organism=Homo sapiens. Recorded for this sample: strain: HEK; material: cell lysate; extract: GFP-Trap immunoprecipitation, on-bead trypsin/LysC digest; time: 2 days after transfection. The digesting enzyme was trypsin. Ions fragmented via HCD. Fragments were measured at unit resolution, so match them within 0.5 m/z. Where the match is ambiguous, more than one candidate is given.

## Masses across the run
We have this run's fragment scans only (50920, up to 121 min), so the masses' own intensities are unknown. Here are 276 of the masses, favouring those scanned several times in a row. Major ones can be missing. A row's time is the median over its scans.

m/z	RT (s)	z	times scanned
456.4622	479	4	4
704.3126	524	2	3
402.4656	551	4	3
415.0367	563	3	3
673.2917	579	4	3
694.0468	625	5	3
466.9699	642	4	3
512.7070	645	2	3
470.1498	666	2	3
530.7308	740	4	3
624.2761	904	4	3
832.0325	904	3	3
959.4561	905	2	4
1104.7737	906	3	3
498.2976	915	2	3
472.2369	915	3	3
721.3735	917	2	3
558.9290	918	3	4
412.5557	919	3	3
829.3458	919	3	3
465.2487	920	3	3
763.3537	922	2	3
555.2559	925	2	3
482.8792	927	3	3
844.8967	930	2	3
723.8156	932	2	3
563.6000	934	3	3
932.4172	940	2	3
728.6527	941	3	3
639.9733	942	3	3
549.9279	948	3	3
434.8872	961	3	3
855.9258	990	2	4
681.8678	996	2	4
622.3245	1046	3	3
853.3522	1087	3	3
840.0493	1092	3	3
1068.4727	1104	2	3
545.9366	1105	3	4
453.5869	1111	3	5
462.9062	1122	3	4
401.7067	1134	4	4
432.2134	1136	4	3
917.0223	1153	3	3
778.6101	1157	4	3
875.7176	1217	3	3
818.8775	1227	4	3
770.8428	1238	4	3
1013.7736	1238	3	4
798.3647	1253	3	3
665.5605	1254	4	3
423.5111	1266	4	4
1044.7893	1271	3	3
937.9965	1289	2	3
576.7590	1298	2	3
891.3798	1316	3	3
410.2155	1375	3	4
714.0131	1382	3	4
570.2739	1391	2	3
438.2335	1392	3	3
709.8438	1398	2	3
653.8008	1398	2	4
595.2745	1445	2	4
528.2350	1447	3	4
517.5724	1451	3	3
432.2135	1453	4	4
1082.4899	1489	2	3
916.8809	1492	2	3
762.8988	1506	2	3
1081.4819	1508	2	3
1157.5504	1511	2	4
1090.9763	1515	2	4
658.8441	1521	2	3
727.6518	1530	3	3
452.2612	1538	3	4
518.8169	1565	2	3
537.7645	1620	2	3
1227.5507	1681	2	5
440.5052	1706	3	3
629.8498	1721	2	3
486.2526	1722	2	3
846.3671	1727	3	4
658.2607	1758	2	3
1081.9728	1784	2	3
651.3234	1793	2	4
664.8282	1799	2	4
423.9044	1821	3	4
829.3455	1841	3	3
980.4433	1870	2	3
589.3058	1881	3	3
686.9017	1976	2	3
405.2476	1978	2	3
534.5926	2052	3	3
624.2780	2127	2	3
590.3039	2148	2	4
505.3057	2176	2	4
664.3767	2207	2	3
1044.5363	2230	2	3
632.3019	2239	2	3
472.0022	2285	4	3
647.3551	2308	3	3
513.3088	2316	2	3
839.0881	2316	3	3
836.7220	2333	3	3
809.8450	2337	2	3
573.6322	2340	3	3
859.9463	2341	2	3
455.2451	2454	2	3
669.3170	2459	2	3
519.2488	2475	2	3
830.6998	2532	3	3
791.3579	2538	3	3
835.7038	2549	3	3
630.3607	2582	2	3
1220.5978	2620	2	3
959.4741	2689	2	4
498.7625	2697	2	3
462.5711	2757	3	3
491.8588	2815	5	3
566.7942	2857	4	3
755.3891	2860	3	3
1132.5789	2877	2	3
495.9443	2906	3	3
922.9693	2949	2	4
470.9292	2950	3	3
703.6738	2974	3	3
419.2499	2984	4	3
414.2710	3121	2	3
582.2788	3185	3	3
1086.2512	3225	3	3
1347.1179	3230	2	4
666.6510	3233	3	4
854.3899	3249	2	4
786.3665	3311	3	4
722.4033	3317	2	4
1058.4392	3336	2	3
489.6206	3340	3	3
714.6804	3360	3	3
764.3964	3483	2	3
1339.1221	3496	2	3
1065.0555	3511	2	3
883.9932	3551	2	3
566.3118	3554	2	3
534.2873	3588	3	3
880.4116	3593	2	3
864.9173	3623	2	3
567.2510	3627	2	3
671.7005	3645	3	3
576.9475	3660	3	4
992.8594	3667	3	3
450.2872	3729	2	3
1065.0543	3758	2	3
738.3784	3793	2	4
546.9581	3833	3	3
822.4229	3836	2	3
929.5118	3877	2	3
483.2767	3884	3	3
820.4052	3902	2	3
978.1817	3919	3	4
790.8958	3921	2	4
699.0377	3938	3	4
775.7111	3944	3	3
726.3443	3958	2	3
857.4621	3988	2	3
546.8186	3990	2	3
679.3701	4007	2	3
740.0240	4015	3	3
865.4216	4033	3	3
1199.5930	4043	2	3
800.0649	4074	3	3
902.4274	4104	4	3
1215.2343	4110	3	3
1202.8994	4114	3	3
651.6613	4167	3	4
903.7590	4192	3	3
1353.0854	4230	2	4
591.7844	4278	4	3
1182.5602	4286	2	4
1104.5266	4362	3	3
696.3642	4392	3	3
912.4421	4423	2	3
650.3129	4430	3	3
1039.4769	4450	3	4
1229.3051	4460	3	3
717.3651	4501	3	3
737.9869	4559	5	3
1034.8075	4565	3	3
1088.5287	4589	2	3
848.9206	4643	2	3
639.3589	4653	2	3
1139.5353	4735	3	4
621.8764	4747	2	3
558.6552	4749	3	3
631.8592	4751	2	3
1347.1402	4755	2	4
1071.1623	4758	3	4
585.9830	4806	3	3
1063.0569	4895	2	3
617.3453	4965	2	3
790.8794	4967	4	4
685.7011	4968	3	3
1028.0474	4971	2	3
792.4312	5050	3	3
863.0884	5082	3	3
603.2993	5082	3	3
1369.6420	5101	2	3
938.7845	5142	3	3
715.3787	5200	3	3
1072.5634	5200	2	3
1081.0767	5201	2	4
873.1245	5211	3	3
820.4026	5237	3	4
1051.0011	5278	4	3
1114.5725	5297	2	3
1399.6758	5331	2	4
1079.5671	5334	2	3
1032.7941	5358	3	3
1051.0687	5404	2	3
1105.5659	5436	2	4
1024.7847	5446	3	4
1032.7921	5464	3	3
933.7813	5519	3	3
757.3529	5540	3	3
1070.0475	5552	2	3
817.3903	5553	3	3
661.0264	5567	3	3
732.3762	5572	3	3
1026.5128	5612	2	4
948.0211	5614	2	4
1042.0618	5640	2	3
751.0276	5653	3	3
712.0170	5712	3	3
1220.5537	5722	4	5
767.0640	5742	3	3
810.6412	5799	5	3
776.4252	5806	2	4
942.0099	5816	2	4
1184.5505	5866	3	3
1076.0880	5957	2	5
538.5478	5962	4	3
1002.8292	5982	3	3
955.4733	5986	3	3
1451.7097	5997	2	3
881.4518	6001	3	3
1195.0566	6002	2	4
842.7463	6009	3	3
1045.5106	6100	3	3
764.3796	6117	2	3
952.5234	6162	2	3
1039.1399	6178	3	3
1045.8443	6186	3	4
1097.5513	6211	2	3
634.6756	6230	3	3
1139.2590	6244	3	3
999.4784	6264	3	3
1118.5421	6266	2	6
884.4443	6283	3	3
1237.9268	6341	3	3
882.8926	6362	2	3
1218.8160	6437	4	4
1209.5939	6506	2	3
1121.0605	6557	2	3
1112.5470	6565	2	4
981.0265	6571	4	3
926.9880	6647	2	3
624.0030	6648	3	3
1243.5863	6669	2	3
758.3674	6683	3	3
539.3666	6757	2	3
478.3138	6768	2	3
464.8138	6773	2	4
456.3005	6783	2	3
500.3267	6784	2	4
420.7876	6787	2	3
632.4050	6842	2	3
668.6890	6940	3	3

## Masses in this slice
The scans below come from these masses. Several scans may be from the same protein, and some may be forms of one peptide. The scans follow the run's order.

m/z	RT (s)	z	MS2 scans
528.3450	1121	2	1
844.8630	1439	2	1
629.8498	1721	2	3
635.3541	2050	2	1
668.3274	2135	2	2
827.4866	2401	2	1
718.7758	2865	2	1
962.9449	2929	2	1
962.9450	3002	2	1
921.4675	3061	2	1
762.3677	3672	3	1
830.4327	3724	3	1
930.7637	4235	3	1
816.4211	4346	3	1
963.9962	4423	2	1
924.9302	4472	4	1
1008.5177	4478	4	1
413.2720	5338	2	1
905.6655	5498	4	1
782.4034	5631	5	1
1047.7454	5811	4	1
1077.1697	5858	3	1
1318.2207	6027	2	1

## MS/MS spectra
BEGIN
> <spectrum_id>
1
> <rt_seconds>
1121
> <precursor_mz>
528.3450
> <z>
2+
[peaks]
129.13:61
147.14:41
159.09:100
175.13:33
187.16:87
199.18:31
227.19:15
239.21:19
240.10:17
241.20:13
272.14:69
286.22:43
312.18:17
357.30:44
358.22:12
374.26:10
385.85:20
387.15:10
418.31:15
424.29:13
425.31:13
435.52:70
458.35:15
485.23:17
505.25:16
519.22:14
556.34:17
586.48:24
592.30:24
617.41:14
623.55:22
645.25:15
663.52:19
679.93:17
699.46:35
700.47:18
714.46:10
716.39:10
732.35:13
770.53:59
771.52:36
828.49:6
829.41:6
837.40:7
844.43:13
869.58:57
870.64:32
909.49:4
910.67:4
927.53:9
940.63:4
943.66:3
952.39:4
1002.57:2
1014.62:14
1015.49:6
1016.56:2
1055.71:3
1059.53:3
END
Top candidate: SVVALKTPIK
Estimated confidence: very strong, 99%
Source protein: CDGSH iron-sulfur domain-containing protein 3, mitochondrial (CISD3, P0C7P0)
Ions assigned:
- 159.09: a(2)+
- 187.16: b(2)+
- 435.52: y(8)++
- 129.13: y(1)-H2O+
- 770.53: y(7)+
- 869.58: y(8)+
- 357.30: y(3)+
- 286.22: b(3)+
- 147.14: y(1)+
- 771.52: y(7)+ iso1
- 699.46: y(6)+
- 870.64: y(8)+ iso1
- 586.48: y(5)+
- 385.85: y(7)++
- 700.47: y(6)+ iso1
- 458.35: y(4)+
- 519.22: precursor-H2O++
- 358.22: y(3)+ iso1
- 909.49: b(9)+

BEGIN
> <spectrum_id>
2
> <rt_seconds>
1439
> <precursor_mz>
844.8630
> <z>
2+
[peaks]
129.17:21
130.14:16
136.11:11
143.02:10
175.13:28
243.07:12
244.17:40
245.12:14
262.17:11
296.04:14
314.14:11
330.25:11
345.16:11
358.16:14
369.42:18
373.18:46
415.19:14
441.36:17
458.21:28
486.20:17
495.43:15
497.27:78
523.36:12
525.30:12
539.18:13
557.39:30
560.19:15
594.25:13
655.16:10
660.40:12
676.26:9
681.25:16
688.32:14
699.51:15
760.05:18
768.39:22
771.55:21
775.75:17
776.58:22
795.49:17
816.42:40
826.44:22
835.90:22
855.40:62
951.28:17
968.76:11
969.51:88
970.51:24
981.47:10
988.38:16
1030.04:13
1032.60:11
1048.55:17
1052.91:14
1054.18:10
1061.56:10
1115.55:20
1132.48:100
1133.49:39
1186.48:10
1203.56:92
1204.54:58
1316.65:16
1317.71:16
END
Top candidate: AGDELAYNSSSACASSR
Estimated confidence: strong, 90%
Source protein: CDK2-associated and cullin domain-containing protein 1 (CACUL1, Q86Y37)
Ions assigned:
- 1132.48: y(11)+
- 1203.56: y(12)+
- 969.51: y(10)+
- 855.40: y(9)+
- 1204.54: y(12)+ iso1
- 373.18: b(4)+
- 244.17: b(3)+
- 816.42: b(8)-H2O+
- 1133.49: y(11)+ iso1
- 557.39: b(6)+
- 175.13: y(1)+
- 458.21: a(5)+
- 970.51: y(10)+ iso1
- 835.90: precursor-H2O++
- 768.39: y(8)+
- 129.17: b(2)+
- 486.20: b(5)+
- 1316.65: y(13)+
- 1317.71: y(13)+ iso1
- 681.25: y(7)+
- 594.25: y(6)+
- 523.36: y(5)+
- 345.16: a(4)+
- 262.17: y(2)+
- 136.11: immonium Y
- 1186.48: y(12)-NH3+

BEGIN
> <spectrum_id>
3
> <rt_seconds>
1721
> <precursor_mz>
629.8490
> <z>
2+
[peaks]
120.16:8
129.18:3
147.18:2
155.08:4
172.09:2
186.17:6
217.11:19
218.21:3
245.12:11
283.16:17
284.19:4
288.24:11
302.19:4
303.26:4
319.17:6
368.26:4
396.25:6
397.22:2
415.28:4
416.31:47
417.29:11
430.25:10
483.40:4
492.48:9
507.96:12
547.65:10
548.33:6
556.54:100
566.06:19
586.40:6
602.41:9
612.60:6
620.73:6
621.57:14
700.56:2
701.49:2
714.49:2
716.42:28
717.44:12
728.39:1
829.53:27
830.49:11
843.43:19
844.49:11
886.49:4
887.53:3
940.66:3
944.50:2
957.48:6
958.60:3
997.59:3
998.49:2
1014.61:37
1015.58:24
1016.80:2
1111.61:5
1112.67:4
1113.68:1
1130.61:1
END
Top candidate: FPGQLNADLRK
Estimated confidence: very strong, 99%
Source protein: Tubulin beta chain (TUBB, P07437) (or a close relative)
Ions assigned:
- 556.54: y(10)++
- 416.31: y(3)+
- 1014.61: y(9)+
- 716.42: y(6)+
- 829.53: y(7)+
- 1015.58: y(9)+ iso1
- 217.11: a(2)+
- 843.43: b(8)+
- 507.96: y(9)++
- 717.44: y(6)+ iso1
- 245.12: b(2)+
- 417.29: y(3)+ iso1
- 844.49: b(8)+ iso1
- 830.49: y(7)+ iso1
- 430.25: b(4)+
- 602.41: y(5)+
- 957.48: y(8)+
- 1111.61: y(10)+
- 303.26: y(2)+
- 415.28: y(7)++
- 302.19: b(3)+
- 958.60: y(8)+ iso1
- 997.59: y(9)-NH3+
- 129.18: y(1)-H2O+
- 998.49: y(9)-NH3+ iso1
- 147.18: y(1)+
- 728.39: b(7)+

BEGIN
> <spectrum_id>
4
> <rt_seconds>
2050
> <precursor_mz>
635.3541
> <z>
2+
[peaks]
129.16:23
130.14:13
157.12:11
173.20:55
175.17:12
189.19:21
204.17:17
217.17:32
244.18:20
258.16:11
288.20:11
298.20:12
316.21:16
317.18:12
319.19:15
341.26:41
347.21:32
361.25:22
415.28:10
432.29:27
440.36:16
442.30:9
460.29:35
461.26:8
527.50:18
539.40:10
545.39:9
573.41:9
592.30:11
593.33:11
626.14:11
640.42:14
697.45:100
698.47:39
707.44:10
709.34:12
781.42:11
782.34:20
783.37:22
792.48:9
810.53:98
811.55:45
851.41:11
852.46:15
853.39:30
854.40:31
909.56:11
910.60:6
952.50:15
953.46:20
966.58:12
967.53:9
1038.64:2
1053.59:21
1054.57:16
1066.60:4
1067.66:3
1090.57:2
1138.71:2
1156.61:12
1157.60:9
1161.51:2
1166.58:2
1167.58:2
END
Top candidate: LCSGVLGTVVHGK
Estimated confidence: strong, 90%
Source protein: Mitochondrial carrier homolog 2 (MTCH2, Q9Y6C9)
Ions assigned:
- 697.45: y(7)+
- 810.53: y(8)+
- 811.55: y(8)+ iso1
- 341.26: y(3)+
- 698.47: y(7)+ iso1
- 460.29: b(5)+
- 217.17: b(2)+
- 432.29: a(5)+
- 129.16: y(1)-H2O+
- 361.25: b(4)+
- 1053.59: y(11)+
- 189.19: a(2)+
- 527.50: y(11)++
- 204.17: y(2)+
- 440.36: y(4)+
- 1054.57: y(11)+ iso1
- 640.42: y(6)+
- 966.58: y(10)+
- 1156.61: y(12)+
- 909.56: y(9)+
- 539.40: y(5)+
- 1157.60: y(12)+ iso1
- 442.30: b(5)-H2O+
- 545.39: a(6)+
- 573.41: b(6)+
- 967.53: y(10)+ iso1
- 461.26: b(5)+ iso1
- 910.60: y(9)+ iso1
- 1066.60: b(11)+
- 1038.64: a(11)+
- 1138.71: y(12)-H2O+

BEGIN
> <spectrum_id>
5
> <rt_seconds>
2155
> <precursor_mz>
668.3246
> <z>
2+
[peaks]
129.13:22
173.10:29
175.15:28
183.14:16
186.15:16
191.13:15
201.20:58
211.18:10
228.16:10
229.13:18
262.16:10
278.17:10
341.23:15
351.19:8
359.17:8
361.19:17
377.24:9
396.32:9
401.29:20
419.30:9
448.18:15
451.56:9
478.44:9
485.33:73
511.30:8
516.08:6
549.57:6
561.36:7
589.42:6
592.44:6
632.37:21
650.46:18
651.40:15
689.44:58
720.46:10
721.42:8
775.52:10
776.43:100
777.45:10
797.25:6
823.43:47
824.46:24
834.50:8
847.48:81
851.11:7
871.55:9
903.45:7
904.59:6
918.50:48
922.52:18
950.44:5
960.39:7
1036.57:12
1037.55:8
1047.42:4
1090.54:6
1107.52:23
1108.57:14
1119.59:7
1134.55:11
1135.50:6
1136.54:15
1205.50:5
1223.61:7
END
Top candidate: EVANVCNQSLMK
Estimated confidence: strong, 90%
Source protein: Protein VAC14 homolog (VAC14, Q08AM6)
Ions assigned:
- 485.33: a(5)+
- 201.20: a(2)+
- 823.43: y(7)+
- 824.46: y(7)+ iso1
- 1107.52: y(10)+
- 129.13: y(1)-H2O+
- 229.13: b(2)+
- 922.52: y(8)+
- 1108.57: y(10)+ iso1
- 1036.57: y(9)+
- 720.46: y(6)+
- 278.17: y(2)+
- 211.18: b(2)-H2O+
- 478.44: y(4)+
- 396.32: b(4)-H2O+
- 1037.55: y(9)+ iso1
- 589.42: y(5)-NH3+
- 1090.54: y(10)-NH3+

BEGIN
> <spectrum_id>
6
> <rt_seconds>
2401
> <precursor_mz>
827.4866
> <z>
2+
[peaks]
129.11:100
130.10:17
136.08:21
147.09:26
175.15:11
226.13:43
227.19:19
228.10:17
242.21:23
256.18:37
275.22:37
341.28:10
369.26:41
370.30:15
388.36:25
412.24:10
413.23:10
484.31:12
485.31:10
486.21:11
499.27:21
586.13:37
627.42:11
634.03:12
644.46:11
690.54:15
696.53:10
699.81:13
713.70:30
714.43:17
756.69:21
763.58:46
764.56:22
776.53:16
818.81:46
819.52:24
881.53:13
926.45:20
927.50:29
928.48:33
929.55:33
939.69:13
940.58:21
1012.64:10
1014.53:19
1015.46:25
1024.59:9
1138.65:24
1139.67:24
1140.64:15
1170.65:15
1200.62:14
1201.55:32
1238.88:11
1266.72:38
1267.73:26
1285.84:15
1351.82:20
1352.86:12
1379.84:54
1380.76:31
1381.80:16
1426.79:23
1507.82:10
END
Top candidate: AALLDQIREGAQLKK
Estimated confidence: very strong, 99%
Source protein: Actin nucleation-promoting factor WASL (WASL, O00401)
Ions assigned:
- 129.11: y(1)-H2O+
- 1379.84: b(13)+
- 818.81: precursor-H2O++
- 369.26: b(4)+
- 1266.72: b(12)+
- 586.13: y(10)++
- 256.18: b(3)+
- 275.22: y(2)+
- 929.55: y(8)+
- 1380.76: b(13)+ iso1
- 147.09: y(1)+
- 388.36: y(3)+
- 1138.65: b(11)+
- 499.27: y(4)-NH3+
- 756.69: y(13)++
- 1351.82: a(13)+
- 690.54: b(13)++
- 1285.84: y(11)+
- 1170.65: y(10)+
- 881.53: b(8)+
- 484.31: b(5)+
- 634.03: b(12)++
- 644.46: y(6)+
- 627.42: y(6)-NH3+
- 1507.82: b(14)+
- 341.28: a(4)+

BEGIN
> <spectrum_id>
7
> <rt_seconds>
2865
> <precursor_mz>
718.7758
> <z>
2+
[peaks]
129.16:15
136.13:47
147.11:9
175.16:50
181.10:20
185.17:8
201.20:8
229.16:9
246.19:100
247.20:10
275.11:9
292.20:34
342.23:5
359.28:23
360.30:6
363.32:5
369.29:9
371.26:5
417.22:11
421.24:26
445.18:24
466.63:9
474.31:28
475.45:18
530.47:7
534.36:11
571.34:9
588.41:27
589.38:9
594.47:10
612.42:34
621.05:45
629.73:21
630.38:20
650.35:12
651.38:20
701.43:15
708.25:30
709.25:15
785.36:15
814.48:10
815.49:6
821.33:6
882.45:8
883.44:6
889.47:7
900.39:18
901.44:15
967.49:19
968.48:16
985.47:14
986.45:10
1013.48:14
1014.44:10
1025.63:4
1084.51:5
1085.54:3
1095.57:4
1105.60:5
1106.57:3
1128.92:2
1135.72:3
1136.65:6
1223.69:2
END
Top candidate: not identified

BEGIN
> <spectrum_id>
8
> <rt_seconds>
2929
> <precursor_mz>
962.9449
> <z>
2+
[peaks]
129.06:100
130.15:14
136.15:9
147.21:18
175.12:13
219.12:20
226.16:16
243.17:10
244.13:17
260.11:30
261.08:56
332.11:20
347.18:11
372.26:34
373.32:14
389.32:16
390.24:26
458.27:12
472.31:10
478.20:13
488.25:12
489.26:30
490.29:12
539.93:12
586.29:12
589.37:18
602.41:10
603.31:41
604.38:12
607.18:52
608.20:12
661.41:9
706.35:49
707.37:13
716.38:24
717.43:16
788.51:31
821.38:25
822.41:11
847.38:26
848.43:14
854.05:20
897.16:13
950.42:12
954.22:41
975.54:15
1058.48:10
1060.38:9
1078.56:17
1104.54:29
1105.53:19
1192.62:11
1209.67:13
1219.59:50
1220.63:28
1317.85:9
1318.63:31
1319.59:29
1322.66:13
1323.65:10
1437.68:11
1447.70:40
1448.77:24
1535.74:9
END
Top candidate: MSMKEVDEQMLNVQ[+0.9840]NK
Estimated confidence: strong, 95%
Source protein: Tubulin beta chain (TUBB, P07437) (or a close relative)
Ions assigned:
- 129.06: y(1)-H2O+
- 261.08: y(2)+
- 607.18: b(5)+
- 1219.59: y(10)+
- 706.35: b(6)+
- 954.22: precursor-H2O++
- 603.31: y(5)+
- 1447.70: y(12)+
- 372.26: y(3)-H2O+
- 1318.63: y(11)+
- 788.51: y(13)++
- 489.26: y(4)+
- 1104.54: y(9)+
- 1319.59: y(11)+ iso1
- 1220.63: y(10)+ iso1
- 847.38: y(7)+
- 390.24: y(3)+
- 821.38: b(7)+
- 1448.77: y(12)+ iso1
- 716.38: y(6)+
- 854.05: y(14)++
- 332.11: b(3)-H2O+
- 219.12: b(2)+
- 1105.53: y(9)+ iso1
- 589.37: b(5)-H2O+
- 147.21: y(1)+
- 244.13: y(2)-NH3+
- 1078.56: b(9)+
- 975.54: y(8)+
- 848.43: y(7)+ iso1
- 478.20: b(4)+
- 1322.66: b(11)+
- 707.37: b(6)+ iso1
- 586.29: y(5)-NH3+
- 539.93: b(9)++
- 608.20: b(5)+ iso1
- 488.25: y(8)++
- 604.38: y(5)+ iso1
- 950.42: b(8)+
- 490.29: y(4)+ iso1
- 822.41: b(7)+ iso1
- 1323.65: b(11)+ iso1
- 243.17: y(2)-H2O+
- 472.31: y(4)-NH3+
- 1535.74: b(13)+
- 1060.38: b(9)-H2O+

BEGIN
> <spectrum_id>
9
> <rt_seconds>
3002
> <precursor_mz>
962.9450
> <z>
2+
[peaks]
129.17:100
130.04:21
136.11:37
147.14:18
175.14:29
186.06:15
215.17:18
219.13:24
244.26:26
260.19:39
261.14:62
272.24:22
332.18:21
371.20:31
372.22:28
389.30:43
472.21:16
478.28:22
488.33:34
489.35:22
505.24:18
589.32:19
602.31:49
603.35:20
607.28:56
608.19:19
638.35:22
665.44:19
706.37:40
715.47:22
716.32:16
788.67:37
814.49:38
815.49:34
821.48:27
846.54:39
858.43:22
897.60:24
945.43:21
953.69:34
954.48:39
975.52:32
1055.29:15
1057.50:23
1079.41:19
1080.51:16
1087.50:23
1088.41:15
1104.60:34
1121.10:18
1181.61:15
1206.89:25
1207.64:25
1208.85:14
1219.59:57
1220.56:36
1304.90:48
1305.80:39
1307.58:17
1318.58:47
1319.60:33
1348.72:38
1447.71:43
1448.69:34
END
The same precursor as scan 8. A modification may sit on another residue here, which would move the fragments between the two sites. Recurring here: that scan's y(1)+, y(2)+, y(8)+, y(9)+, y(10)+, y(11)+, y(12)+ and y(13)++.
Top candidate: MSMKEVDEQ[+0.9840]MLNVQNK
Estimated confidence: very strong, 98%
Source protein: Tubulin beta chain (TUBB, P07437) (or a close relative)
Ions assigned:
- 129.17: y(1)-H2O+
- 261.14: y(2)+
- 1219.59: y(10)+
- 607.28: b(5)+
- 602.31: y(5)+
- 1318.58: y(11)+
- 389.30: y(3)+
- 1447.71: y(12)+
- 706.37: b(6)+
- 846.54: y(7)+
- 788.67: y(13)++
- 1220.56: y(10)+ iso1
- 488.33: y(4)+
- 1448.69: y(12)+ iso1
- 1104.60: y(9)+
- 953.69: precursor-H2O++
- 1319.60: y(11)+ iso1
- 975.52: y(8)+
- 371.20: y(3)-H2O+
- 821.48: b(7)+
- 244.26: y(2)-NH3+
- 897.60: y(15)++
- 219.13: b(2)+
- 1087.50: y(9)-NH3+
- 478.28: b(4)+
- 715.47: y(6)+
- 332.18: b(3)-H2O+
- 603.35: y(5)+ iso1
- 589.32: b(5)-H2O+
- 1079.41: b(9)+
- 608.19: b(5)+ iso1
- 147.14: y(1)+
- 1080.51: b(9)+ iso1
- 1088.41: y(9)-NH3+ iso1

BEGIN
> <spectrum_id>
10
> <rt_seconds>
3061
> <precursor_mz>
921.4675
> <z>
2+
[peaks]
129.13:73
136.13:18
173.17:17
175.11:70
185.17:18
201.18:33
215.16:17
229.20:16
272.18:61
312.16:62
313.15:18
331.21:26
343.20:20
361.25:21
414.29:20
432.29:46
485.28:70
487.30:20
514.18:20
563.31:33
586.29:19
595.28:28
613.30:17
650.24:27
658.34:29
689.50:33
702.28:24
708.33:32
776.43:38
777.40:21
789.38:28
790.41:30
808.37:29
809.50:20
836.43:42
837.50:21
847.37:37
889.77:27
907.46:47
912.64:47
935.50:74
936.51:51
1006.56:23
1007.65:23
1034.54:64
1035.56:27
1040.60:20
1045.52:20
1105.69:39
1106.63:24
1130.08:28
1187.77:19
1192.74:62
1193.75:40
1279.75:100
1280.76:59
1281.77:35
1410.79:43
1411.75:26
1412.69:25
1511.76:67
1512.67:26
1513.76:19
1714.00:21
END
Top candidate: KCVTMSSAVVQLYAADR
Estimated confidence: strong, 90%
Source protein: Actin nucleation-promoting factor WASL (WASL, O00401)
Ions assigned:
- 1279.75: y(12)+
- 935.50: y(8)+
- 175.11: y(1)+
- 1511.76: y(14)+
- 1034.54: y(9)+
- 1192.74: y(11)+
- 272.18: y(2)-H2O+
- 1280.76: y(12)+ iso1
- 936.51: y(8)+ iso1
- 912.64: precursor-H2O++
- 907.46: b(9)+
- 432.29: y(4)+ or b(4)+
- 1410.79: y(13)+
- 836.43: y(7)+
- 1193.75: y(11)+ iso1
- 1105.69: y(10)+
- 563.31: b(5)+
- 708.33: y(6)+
- 790.41: b(8)-H2O+
- 808.37: b(8)+
- 595.28: y(5)+
- 650.24: b(6)+
- 1035.56: y(9)+ iso1
- 1411.75: y(13)+ iso1
- 331.21: b(3)+
- 1512.67: y(14)+ iso1
- 1106.63: y(10)+ iso1
- 1006.56: b(10)+
- 361.25: y(3)+
- 1714.00: y(16)+
- 837.50: y(7)+ iso1
- 414.29: b(4)-H2O+ or y(4)-H2O+
- 343.20: y(3)-H2O+
- 136.13: immonium Y
- 215.16: b(2)-NH3+

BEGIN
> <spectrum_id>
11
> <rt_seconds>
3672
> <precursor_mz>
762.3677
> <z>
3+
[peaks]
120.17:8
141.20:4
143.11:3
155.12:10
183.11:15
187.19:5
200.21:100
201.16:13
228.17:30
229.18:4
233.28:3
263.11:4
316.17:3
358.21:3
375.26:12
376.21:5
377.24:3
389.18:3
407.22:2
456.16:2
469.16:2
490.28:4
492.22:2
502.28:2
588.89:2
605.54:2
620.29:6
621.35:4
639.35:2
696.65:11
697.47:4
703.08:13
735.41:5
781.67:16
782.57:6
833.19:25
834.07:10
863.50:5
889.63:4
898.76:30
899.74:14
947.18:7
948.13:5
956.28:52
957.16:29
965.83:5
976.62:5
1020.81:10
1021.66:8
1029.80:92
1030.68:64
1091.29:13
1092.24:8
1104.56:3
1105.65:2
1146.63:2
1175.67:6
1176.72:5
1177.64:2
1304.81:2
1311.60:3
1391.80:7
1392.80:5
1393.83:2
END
Top candidate: NLFDMCGISEAQLKDRETSK
Estimated confidence: strong, 90%
Source protein: Actin nucleation-promoting factor WASL (WASL, O00401)
Ions assigned:
- 200.21: a(2)+
- 1029.80: y(18)++
- 956.28: y(17)++
- 228.17: b(2)+
- 898.76: y(16)++
- 833.19: y(15)++
- 781.67: y(14)++
- 703.08: b(13)-H2O++
- 375.26: b(3)+
- 696.65: y(12)++
- 1020.81: y(18)-H2O++
- 120.17: immonium F
- 947.18: y(17)-H2O++
- 1391.80: y(12)+
- 1175.67: y(10)+
- 620.29: y(5)+
- 1392.80: y(12)+ iso1
- 735.41: y(6)+
- 863.50: y(7)+
- 976.62: y(8)+
- 1176.72: y(10)+ iso1
- 621.35: b(5)+
- 490.28: b(4)+
- 889.63: y(16)-H2O++
- 358.21: b(3)-NH3+
- 1104.56: y(9)+
- 1105.65: y(9)+ iso1
- 1304.81: y(11)+

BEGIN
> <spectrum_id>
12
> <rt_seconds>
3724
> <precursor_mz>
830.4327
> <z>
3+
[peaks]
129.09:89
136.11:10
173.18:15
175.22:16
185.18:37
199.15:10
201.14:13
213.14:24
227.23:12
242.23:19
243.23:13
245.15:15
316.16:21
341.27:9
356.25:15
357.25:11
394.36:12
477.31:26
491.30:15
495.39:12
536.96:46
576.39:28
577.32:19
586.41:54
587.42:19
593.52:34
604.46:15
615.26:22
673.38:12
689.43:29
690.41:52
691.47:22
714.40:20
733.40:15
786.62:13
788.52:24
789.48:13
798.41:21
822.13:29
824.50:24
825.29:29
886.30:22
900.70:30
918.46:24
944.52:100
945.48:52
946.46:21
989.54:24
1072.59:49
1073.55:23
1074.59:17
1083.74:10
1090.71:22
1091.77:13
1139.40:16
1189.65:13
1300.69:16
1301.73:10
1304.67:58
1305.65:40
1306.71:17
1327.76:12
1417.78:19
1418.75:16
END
Top candidate: PPNGPNLPMATVDIKNPEITTNR
Estimated confidence: very strong, 99%
Source protein: Actin nucleation-promoting factor WASL (WASL, O00401)
Ions assigned:
- 944.52: y(8)+
- 1304.67: b(13)+
- 586.41: b(12)-H2O++ or y(5)-H2O+
- 945.48: y(8)+ iso1
- 690.41: b(7)+
- 1072.59: y(9)+
- 536.96: b(11)-H2O++ or y(9)++
- 1305.65: b(13)+ iso1
- 593.52: y(10)++
- 900.70: y(16)++
- 918.46: b(9)+
- 824.50: precursor-H2O+++
- 989.54: b(10)+
- 1073.55: y(9)+ iso1
- 1090.71: b(11)+
- 691.47: b(7)+ iso1
- 798.41: y(22)+++
- 1417.78: b(14)+
- 175.22: y(1)+
- 1418.75: b(14)+ iso1
- 1300.69: y(11)+
- 491.30: y(4)+
- 733.40: y(6)+
- 604.46: y(5)+
- 786.62: y(14)++
- 1189.65: b(12)+
- 1091.77: b(11)+ iso1
- 673.38: b(7)-NH3+
- 394.36: b(8)++
- 1301.73: y(11)+ iso1

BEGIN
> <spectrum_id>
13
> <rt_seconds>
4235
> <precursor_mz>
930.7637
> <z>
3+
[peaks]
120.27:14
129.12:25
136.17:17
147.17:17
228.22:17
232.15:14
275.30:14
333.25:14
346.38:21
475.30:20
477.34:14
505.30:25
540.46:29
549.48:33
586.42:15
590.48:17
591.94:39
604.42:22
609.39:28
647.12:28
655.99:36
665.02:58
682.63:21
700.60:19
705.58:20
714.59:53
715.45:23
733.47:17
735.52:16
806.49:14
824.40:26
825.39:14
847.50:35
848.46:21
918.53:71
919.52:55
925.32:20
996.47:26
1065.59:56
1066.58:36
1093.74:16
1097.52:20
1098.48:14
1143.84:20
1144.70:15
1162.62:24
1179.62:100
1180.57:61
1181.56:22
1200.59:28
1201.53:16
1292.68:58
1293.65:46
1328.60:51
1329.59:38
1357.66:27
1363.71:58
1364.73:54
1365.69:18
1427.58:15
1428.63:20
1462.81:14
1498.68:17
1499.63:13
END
Top candidate: GYFHTFAGDTCQVALNFANEEEAKK
Estimated confidence: strong, 90%
Source protein: Actin nucleation-promoting factor WASL (WASL, O00401)
Ions assigned:
- 1179.62: y(10)+
- 918.53: y(8)+
- 1180.57: y(10)+ iso1
- 1363.71: y(12)+
- 1292.68: y(11)+
- 665.02: b(12)++
- 1065.59: y(9)+
- 1364.73: y(12)+ iso1
- 714.59: b(13)++
- 1328.60: b(12)+
- 1293.65: y(11)+ iso1
- 1329.59: b(12)+ iso1
- 1066.58: y(9)+ iso1
- 655.99: b(12)-H2O++
- 847.50: y(7)+
- 549.48: b(10)++
- 647.12: y(11)++
- 1200.59: b(11)+
- 824.40: b(7)+
- 996.47: b(9)+
- 129.12: y(1)-H2O+
- 505.30: b(4)+
- 1162.62: y(10)-NH3+
- 604.42: y(5)+
- 848.46: y(7)+ iso1
- 682.63: y(12)++
- 346.38: y(3)+
- 705.58: b(13)-H2O++
- 1143.84: y(21)++
- 475.30: y(4)+
- 1097.52: b(10)+
- 147.17: y(1)+
- 136.17: immonium Y
- 590.48: y(10)++
- 733.47: y(6)+
- 1498.68: b(14)+
- 1201.53: b(11)+ iso1
- 586.42: y(5)-H2O+
- 1427.58: b(13)+
- 275.30: y(2)+
- 825.39: b(7)+ iso1
- 806.49: b(15)++ or b(7)-H2O+
- 120.27: immonium F
- 1462.81: y(13)+
- 1098.48: b(10)+ iso1
- 1499.63: b(14)+ iso1

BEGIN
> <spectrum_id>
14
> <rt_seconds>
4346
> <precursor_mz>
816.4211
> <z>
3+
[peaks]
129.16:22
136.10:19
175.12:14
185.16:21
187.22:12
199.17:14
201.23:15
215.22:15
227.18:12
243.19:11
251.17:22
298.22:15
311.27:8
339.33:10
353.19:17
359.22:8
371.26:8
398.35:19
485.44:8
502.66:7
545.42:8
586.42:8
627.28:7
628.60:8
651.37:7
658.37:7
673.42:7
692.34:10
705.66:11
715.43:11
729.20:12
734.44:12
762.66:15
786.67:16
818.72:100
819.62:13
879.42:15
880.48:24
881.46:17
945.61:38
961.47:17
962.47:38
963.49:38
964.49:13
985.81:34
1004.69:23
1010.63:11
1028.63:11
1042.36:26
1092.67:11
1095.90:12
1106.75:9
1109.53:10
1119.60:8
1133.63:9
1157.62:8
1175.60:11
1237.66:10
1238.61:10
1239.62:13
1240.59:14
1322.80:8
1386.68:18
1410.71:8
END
Top candidate: none found

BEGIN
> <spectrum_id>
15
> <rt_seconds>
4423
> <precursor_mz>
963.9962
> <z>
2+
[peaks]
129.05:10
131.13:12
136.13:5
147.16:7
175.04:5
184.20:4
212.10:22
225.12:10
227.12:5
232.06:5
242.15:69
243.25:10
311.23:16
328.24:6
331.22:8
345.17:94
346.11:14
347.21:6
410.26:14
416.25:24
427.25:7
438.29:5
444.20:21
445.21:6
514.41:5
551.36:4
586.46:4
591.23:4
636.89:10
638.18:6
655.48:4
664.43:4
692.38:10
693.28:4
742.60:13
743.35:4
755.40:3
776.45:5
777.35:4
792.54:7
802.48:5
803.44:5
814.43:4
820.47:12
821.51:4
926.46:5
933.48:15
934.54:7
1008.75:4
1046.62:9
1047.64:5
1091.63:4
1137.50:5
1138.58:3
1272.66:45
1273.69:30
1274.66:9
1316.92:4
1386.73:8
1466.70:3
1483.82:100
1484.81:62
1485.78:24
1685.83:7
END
Top candidate: LQCVPNPELLQTEDSLK
Estimated confidence: strong, 90%
Source protein: Protein VAC14 homolog (VAC14, Q08AM6)
Ions assigned:
- 1483.82: y(13)+
- 345.17: b(3)+
- 242.15: b(2)+
- 1484.81: y(13)+ iso1
- 1272.66: y(11)+
- 1273.69: y(11)+ iso1
- 416.25: a(4)+
- 444.20: b(4)+
- 933.48: y(8)+
- 742.60: y(13)++
- 820.47: y(7)+
- 692.38: y(6)+
- 225.12: b(2)-NH3+
- 129.05: y(1)-H2O+
- 636.89: y(11)++
- 1046.62: y(9)+
- 1386.73: y(12)+
- 147.16: y(1)+
- 1685.83: y(15)+
- 934.54: y(8)+ iso1
- 427.25: b(4)-NH3+
- 347.21: y(3)+
- 328.24: b(3)-NH3+
- 638.18: b(6)-NH3+
- 1047.64: y(9)+ iso1
- 803.44: y(7)-NH3+
- 802.48: y(7)-H2O+
- 655.48: b(6)+
- 821.51: y(7)+ iso1
- 693.28: y(6)+ iso1
- 591.23: y(5)+
- 1466.70: y(13)-NH3+

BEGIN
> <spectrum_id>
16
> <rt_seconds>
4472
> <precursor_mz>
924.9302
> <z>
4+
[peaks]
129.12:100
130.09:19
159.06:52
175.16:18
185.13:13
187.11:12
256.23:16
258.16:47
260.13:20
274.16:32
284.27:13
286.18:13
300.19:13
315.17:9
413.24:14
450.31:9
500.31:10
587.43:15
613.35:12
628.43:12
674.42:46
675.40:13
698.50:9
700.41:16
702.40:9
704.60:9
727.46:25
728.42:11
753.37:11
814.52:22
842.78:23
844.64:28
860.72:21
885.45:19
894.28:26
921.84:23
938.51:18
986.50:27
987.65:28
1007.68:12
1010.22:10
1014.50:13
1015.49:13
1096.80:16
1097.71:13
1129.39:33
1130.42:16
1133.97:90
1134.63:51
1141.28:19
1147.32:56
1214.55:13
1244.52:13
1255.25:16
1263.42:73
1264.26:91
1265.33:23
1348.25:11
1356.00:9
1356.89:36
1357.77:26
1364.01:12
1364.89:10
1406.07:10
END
Top candidate: MKPSDLSQVWPEANQHFSKEIDDEANSYFQR
Estimated confidence: very strong, 99%
Source protein: CCR4-NOT transcription complex subunit 1 (CNOT1, A5YKK6)
Ions assigned:
- 1263.42: y(21)++
- 159.06: immonium W
- 1129.39: y(9)+
- 986.50: b(9)+
- 814.52: y(6)+
- 260.13: b(2)+
- 885.45: y(7)+
- 175.16: y(1)+
- 1130.42: y(9)+ iso1
- 700.41: y(5)+
- 286.18: y(2)-NH3+
- 1014.50: y(8)+
- 1214.55: y(20)++
- 1244.52: y(10)+
- 613.35: y(4)+
- 450.31: y(3)+
- 1356.00: y(22)++

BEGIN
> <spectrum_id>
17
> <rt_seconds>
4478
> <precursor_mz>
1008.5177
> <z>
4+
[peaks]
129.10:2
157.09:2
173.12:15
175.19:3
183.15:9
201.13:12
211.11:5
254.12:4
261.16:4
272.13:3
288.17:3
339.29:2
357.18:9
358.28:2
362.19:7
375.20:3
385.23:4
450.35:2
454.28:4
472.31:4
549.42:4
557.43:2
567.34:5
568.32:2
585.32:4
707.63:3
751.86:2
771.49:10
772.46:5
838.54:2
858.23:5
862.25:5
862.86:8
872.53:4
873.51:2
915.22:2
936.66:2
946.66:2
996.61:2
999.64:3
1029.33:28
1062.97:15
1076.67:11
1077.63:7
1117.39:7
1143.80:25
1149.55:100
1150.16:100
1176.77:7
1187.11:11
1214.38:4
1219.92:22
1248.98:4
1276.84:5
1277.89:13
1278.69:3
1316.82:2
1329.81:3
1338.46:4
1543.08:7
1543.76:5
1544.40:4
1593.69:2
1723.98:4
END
Top candidate: no reliable match

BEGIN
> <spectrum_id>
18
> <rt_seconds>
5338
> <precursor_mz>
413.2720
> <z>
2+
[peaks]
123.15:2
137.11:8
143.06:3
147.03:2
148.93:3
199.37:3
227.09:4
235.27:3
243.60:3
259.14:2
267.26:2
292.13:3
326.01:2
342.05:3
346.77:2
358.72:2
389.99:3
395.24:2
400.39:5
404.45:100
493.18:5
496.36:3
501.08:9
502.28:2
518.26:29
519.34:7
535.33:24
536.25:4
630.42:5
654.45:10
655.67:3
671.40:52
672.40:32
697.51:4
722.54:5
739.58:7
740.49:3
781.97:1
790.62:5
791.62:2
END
Top candidate: no confident match

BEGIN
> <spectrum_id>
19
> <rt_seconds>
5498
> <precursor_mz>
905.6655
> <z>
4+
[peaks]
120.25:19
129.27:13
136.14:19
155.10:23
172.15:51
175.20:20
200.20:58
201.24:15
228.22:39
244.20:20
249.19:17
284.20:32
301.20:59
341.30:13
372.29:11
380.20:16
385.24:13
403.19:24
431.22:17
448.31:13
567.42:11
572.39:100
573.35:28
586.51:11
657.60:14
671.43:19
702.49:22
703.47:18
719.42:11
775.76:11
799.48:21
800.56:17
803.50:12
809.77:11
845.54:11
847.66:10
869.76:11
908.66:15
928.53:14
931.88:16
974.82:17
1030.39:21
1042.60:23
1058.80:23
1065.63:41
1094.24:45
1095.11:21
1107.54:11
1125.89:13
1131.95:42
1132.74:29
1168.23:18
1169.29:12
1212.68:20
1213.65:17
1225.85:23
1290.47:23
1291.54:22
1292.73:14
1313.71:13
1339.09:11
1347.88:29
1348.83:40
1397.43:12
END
Top candidate: GNEFFCEVDEDYIQDKFNLTGLNEQVPHYR
Estimated confidence: strong, 90%
Source protein: Casein kinase II subunit beta (CSNK2B, P67870)
Ions assigned:
- 572.39: y(4)+
- 301.20: b(3)+
- 172.15: b(2)+
- 284.20: b(3)-NH3+
- 1347.88: y(22)++
- 573.35: y(4)+ iso1
- 155.10: b(2)-NH3+
- 1225.85: y(20)++
- 1290.47: y(21)++
- 1042.60: y(8)+
- 799.48: y(6)+
- 1030.39: y(17)++
- 1212.68: y(10)+
- 175.20: y(1)+
- 136.14: immonium Y
- 671.43: y(5)+
- 120.25: immonium F
- 1168.23: y(19)++
- 431.22: b(4)-NH3+
- 1213.65: y(10)+ iso1
- 931.88: y(23)+++
- 908.66: y(15)++
- 928.53: y(7)+
- 657.60: y(11)++
- 1313.71: y(11)+
- 448.31: b(4)+
- 1397.43: y(23)++
- 1107.54: y(27)+++

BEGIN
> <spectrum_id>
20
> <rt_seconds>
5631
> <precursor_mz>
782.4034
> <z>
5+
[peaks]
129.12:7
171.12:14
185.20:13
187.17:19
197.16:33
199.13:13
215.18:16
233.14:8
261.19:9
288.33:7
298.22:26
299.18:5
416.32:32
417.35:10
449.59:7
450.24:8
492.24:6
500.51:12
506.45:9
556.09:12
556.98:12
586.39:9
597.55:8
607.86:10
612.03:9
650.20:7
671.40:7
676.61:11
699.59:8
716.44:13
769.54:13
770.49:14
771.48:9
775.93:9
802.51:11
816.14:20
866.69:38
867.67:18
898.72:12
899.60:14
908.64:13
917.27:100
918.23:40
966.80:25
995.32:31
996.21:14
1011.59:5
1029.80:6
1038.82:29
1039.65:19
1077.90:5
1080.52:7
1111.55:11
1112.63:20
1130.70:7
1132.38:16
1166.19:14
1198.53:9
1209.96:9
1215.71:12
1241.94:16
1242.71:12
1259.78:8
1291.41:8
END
Top candidate: LTTPTYGDLNHLVSATM[+15.9949]SGVTTCLRFPGQLNADLRK selected as M+1
Estimated confidence: moderate, 80%
Other contenders: LTTPTYGDLNHLVSATM[+15.9949]SGVTTCLRFPGQ[+0.9840]LNADLRK [very weak, 5%]
A deamidated peptide is hard to tell from a heavier isotope of the unmodified one.
Source protein: Tubulin beta chain (TUBB, P07437) (or a close relative)
Ions assigned, assuming the first:
- 917.27: y(16)++
- 866.69: y(15)++
- 197.16: b(2)-H2O+
- 416.32: y(3)+
- 995.32: y(18)++
- 1038.82: y(19)++
- 298.22: b(3)-H2O+
- 966.80: y(17)++
- 816.14: y(14)++
- 187.17: a(2)+
- 1241.94: y(23)++
- 215.18: b(2)+
- 716.44: y(6)+
- 1111.55: y(10)+
- 417.35: y(3)+ iso1
- 1291.41: y(24)++
- 129.12: y(1)-H2O+
- 288.33: a(3)+
- 1077.90: y(30)+++

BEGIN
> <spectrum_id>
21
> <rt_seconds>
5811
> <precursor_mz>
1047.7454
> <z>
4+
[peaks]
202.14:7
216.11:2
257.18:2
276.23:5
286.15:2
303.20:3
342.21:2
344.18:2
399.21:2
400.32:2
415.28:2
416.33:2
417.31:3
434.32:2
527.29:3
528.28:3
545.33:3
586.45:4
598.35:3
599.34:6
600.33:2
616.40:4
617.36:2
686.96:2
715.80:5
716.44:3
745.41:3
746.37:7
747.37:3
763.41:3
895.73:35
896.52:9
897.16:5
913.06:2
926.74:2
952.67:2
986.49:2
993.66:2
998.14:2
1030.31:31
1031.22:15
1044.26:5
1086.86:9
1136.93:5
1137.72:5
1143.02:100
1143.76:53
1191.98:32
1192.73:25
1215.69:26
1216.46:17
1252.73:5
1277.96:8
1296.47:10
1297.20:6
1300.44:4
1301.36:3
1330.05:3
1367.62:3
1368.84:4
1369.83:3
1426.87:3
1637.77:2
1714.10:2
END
Top candidate: SNTGGQAFPQCVFDHWQILPGDPFDNSSRPSQVVAETR
Estimated confidence: strong, 90%
Source protein: Elongation factor 2 (EEF2, P13639)
Ions assigned:
- 895.73: y(16)++
- 1191.98: y(31)+++
- 1030.31: y(19)++
- 1215.69: y(32)+++
- 1086.86: y(20)++
- 746.37: b(8)-NH3+
- 202.14: b(2)+
- 599.34: b(7)-NH3+
- 276.23: y(2)+
- 1368.84: y(24)++
- 1300.44: y(23)++
- 616.40: b(7)+
- 545.33: b(6)+
- 528.28: b(6)-NH3+
- 598.35: b(7)-H2O+
- 303.20: b(3)+
- 745.41: b(8)-H2O+
- 527.29: b(6)-H2O+
- 747.37: b(8)-NH3+ iso1
- 763.41: b(8)+
- 417.31: b(5)+
- 399.21: b(5)-H2O+
- 913.06: y(24)+++
- 600.33: b(7)-NH3+ iso1
- 617.36: b(7)+ iso1

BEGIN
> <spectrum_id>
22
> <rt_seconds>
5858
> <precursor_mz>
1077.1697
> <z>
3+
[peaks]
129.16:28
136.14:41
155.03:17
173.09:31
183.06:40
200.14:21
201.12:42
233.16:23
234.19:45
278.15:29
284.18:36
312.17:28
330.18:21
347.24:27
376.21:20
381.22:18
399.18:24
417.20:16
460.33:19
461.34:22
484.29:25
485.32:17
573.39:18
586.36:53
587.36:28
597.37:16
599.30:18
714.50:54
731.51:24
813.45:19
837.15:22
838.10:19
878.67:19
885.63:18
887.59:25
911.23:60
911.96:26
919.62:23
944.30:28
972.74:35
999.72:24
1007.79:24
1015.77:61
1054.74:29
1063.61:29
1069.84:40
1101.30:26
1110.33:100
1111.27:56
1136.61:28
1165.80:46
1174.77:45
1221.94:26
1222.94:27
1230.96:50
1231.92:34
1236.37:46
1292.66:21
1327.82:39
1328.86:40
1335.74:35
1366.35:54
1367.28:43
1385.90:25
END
Top candidate: EAESC[+31.9898]DCLQGFQLTHSLGGGTGSGMGTLLISK
Estimated confidence: very weak, 15%
Other contenders: EAESC[+31.9898]DCLQGFQLTHSLGGGTGSGMGTLLLSK [very weak, 15%]; EAESCDC[+31.9898]LQGFQLTHSLGGGTGSGMGTLLISK [very weak, 15%]
Source protein: Tubulin beta chain (TUBB, P07437) (or a close relative), if the peptide is right
Ions assigned, assuming the first:
- 1110.33: y(23)++
- 1230.96: y(25)++
- 234.19: y(2)+
- 201.12: b(2)+
- 183.06: b(2)-H2O+
- 1328.86: b(27)++
- 1335.74: y(15)+
- 173.09: a(2)+
- 1063.61: y(11)+
- 129.16: y(1)-H2O+
- 944.30: y(20)++
- 312.17: b(3)-H2O+
- 347.24: y(3)+
- 1101.30: y(23)-H2O++
- 887.59: y(19)++
- 1385.90: b(28)++
- 399.18: b(4)-H2O+
- 731.51: y(7)+
- 919.62: y(9)+
- 837.15: y(18)++
- 330.18: b(3)+
- 878.67: y(19)-H2O++
- 460.33: y(4)+
- 573.39: y(5)+
- 417.20: b(4)+

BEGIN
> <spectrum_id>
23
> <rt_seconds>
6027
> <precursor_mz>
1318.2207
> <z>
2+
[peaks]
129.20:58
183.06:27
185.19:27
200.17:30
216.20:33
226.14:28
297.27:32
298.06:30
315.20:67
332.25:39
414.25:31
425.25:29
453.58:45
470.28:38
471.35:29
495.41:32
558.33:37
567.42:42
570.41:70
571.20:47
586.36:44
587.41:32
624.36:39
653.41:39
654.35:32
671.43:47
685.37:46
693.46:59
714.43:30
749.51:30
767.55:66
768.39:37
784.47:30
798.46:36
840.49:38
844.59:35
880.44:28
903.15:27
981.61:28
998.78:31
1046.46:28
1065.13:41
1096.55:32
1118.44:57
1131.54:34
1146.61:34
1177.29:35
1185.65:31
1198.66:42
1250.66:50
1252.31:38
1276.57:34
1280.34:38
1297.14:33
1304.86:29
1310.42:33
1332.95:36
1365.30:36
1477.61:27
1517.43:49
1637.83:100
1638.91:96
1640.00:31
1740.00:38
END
Top candidate: VTNVGSLLLTPQENESLFTFLGKK
Estimated confidence: strong, 90%
Source protein: Actin nucleation-promoting factor WASL (WASL, O00401)
Ions assigned:
- 1637.83: y(14)+
- 1638.91: y(14)+ iso1
- 315.20: b(3)+
- 693.46: y(6)+
- 671.43: b(7)+
- 653.41: b(7)-H2O+
- 332.25: y(3)+
- 840.49: y(7)+
- 558.33: b(6)+
- 297.27: b(3)-H2O+
- 414.25: b(4)+
- 784.47: b(8)+
- 981.61: b(10)-NH3+
- 880.44: b(9)-NH3+
- 183.06: b(2)-H2O+

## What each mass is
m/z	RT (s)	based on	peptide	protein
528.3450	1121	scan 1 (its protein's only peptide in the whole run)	SVVALKTPIK	CISD3 (rests on one peptide)
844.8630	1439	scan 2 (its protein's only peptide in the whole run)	AGDELAYNSSSACASSR	CACUL1 (rests on one peptide)
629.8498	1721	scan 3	FPGQLNADLRK	TUBB (or a close relative)
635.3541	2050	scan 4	LCSGVLGTVVHGK	MTCH2
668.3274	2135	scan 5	EVANVCNQSLMK	VAC14
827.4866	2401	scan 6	AALLDQIREGAQLKK	WASL
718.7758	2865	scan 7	unassigned	-
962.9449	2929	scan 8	MSMKEVDEQMLNVQ[+0.9840]NK	TUBB (or a close relative)
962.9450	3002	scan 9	MSMKEVDEQ[+0.9840]MLNVQNK	TUBB (or a close relative)
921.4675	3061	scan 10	KCVTMSSAVVQLYAADR	WASL
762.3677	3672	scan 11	NLFDMCGISEAQLKDRETSK	WASL
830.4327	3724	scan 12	PPNGPNLPMATVDIKNPEITTNR	WASL
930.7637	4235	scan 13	GYFHTFAGDTCQVALNFANEEEAKK	WASL
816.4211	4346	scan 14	unassigned	-
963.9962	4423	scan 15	LQCVPNPELLQTEDSLK	VAC14
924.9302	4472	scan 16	MKPSDLSQVWPEANQHFSKEIDDEANSYFQR	CNOT1
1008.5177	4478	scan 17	unassigned	-
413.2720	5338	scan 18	unassigned	-
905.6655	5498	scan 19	GNEFFCEVDEDYIQDKFNLTGLNEQVPHYR	CSNK2B
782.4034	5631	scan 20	LTTPTYGDLNHLVSATM[+15.9949]SGVTTCLRFPGQLNADLRK selected as M+1 (uncertain)	TUBB (or a close relative)
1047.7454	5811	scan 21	SNTGGQAFPQCVFDHWQILPGDPFDNSSRPSQVVAETR	EEF2
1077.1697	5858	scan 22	EAESC[+31.9898]DCLQGFQLTHSLGGGTGSGMGTLLISK (only a guess)	TUBB (or a close relative), if the peptide is right
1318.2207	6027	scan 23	VTNVGSLLLTPQENESLFTFLGKK	WASL

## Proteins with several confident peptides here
- Scans 3, 8, 9 and 20: 3 peptides of Tubulin beta chain (TUBB, P07437). These scans cover residues 217-252 and 321-336 of its 444 residues. Each could also come from a close relative. Scan 22 may belong here too.
- Scans 5 and 15: 2 peptides of Protein VAC14 homolog (VAC14, Q08AM6). These scans cover residues 319-330 and 717-733 of its 782 residues.
- Scans 6, 10, 11, 12, 13 and 23: 6 peptides of Actin nucleation-promoting factor WASL (WASL, O00401). These scans cover residues 14-53, 105-129, 151-173, 234-253 and 407-421 of its 505 residues.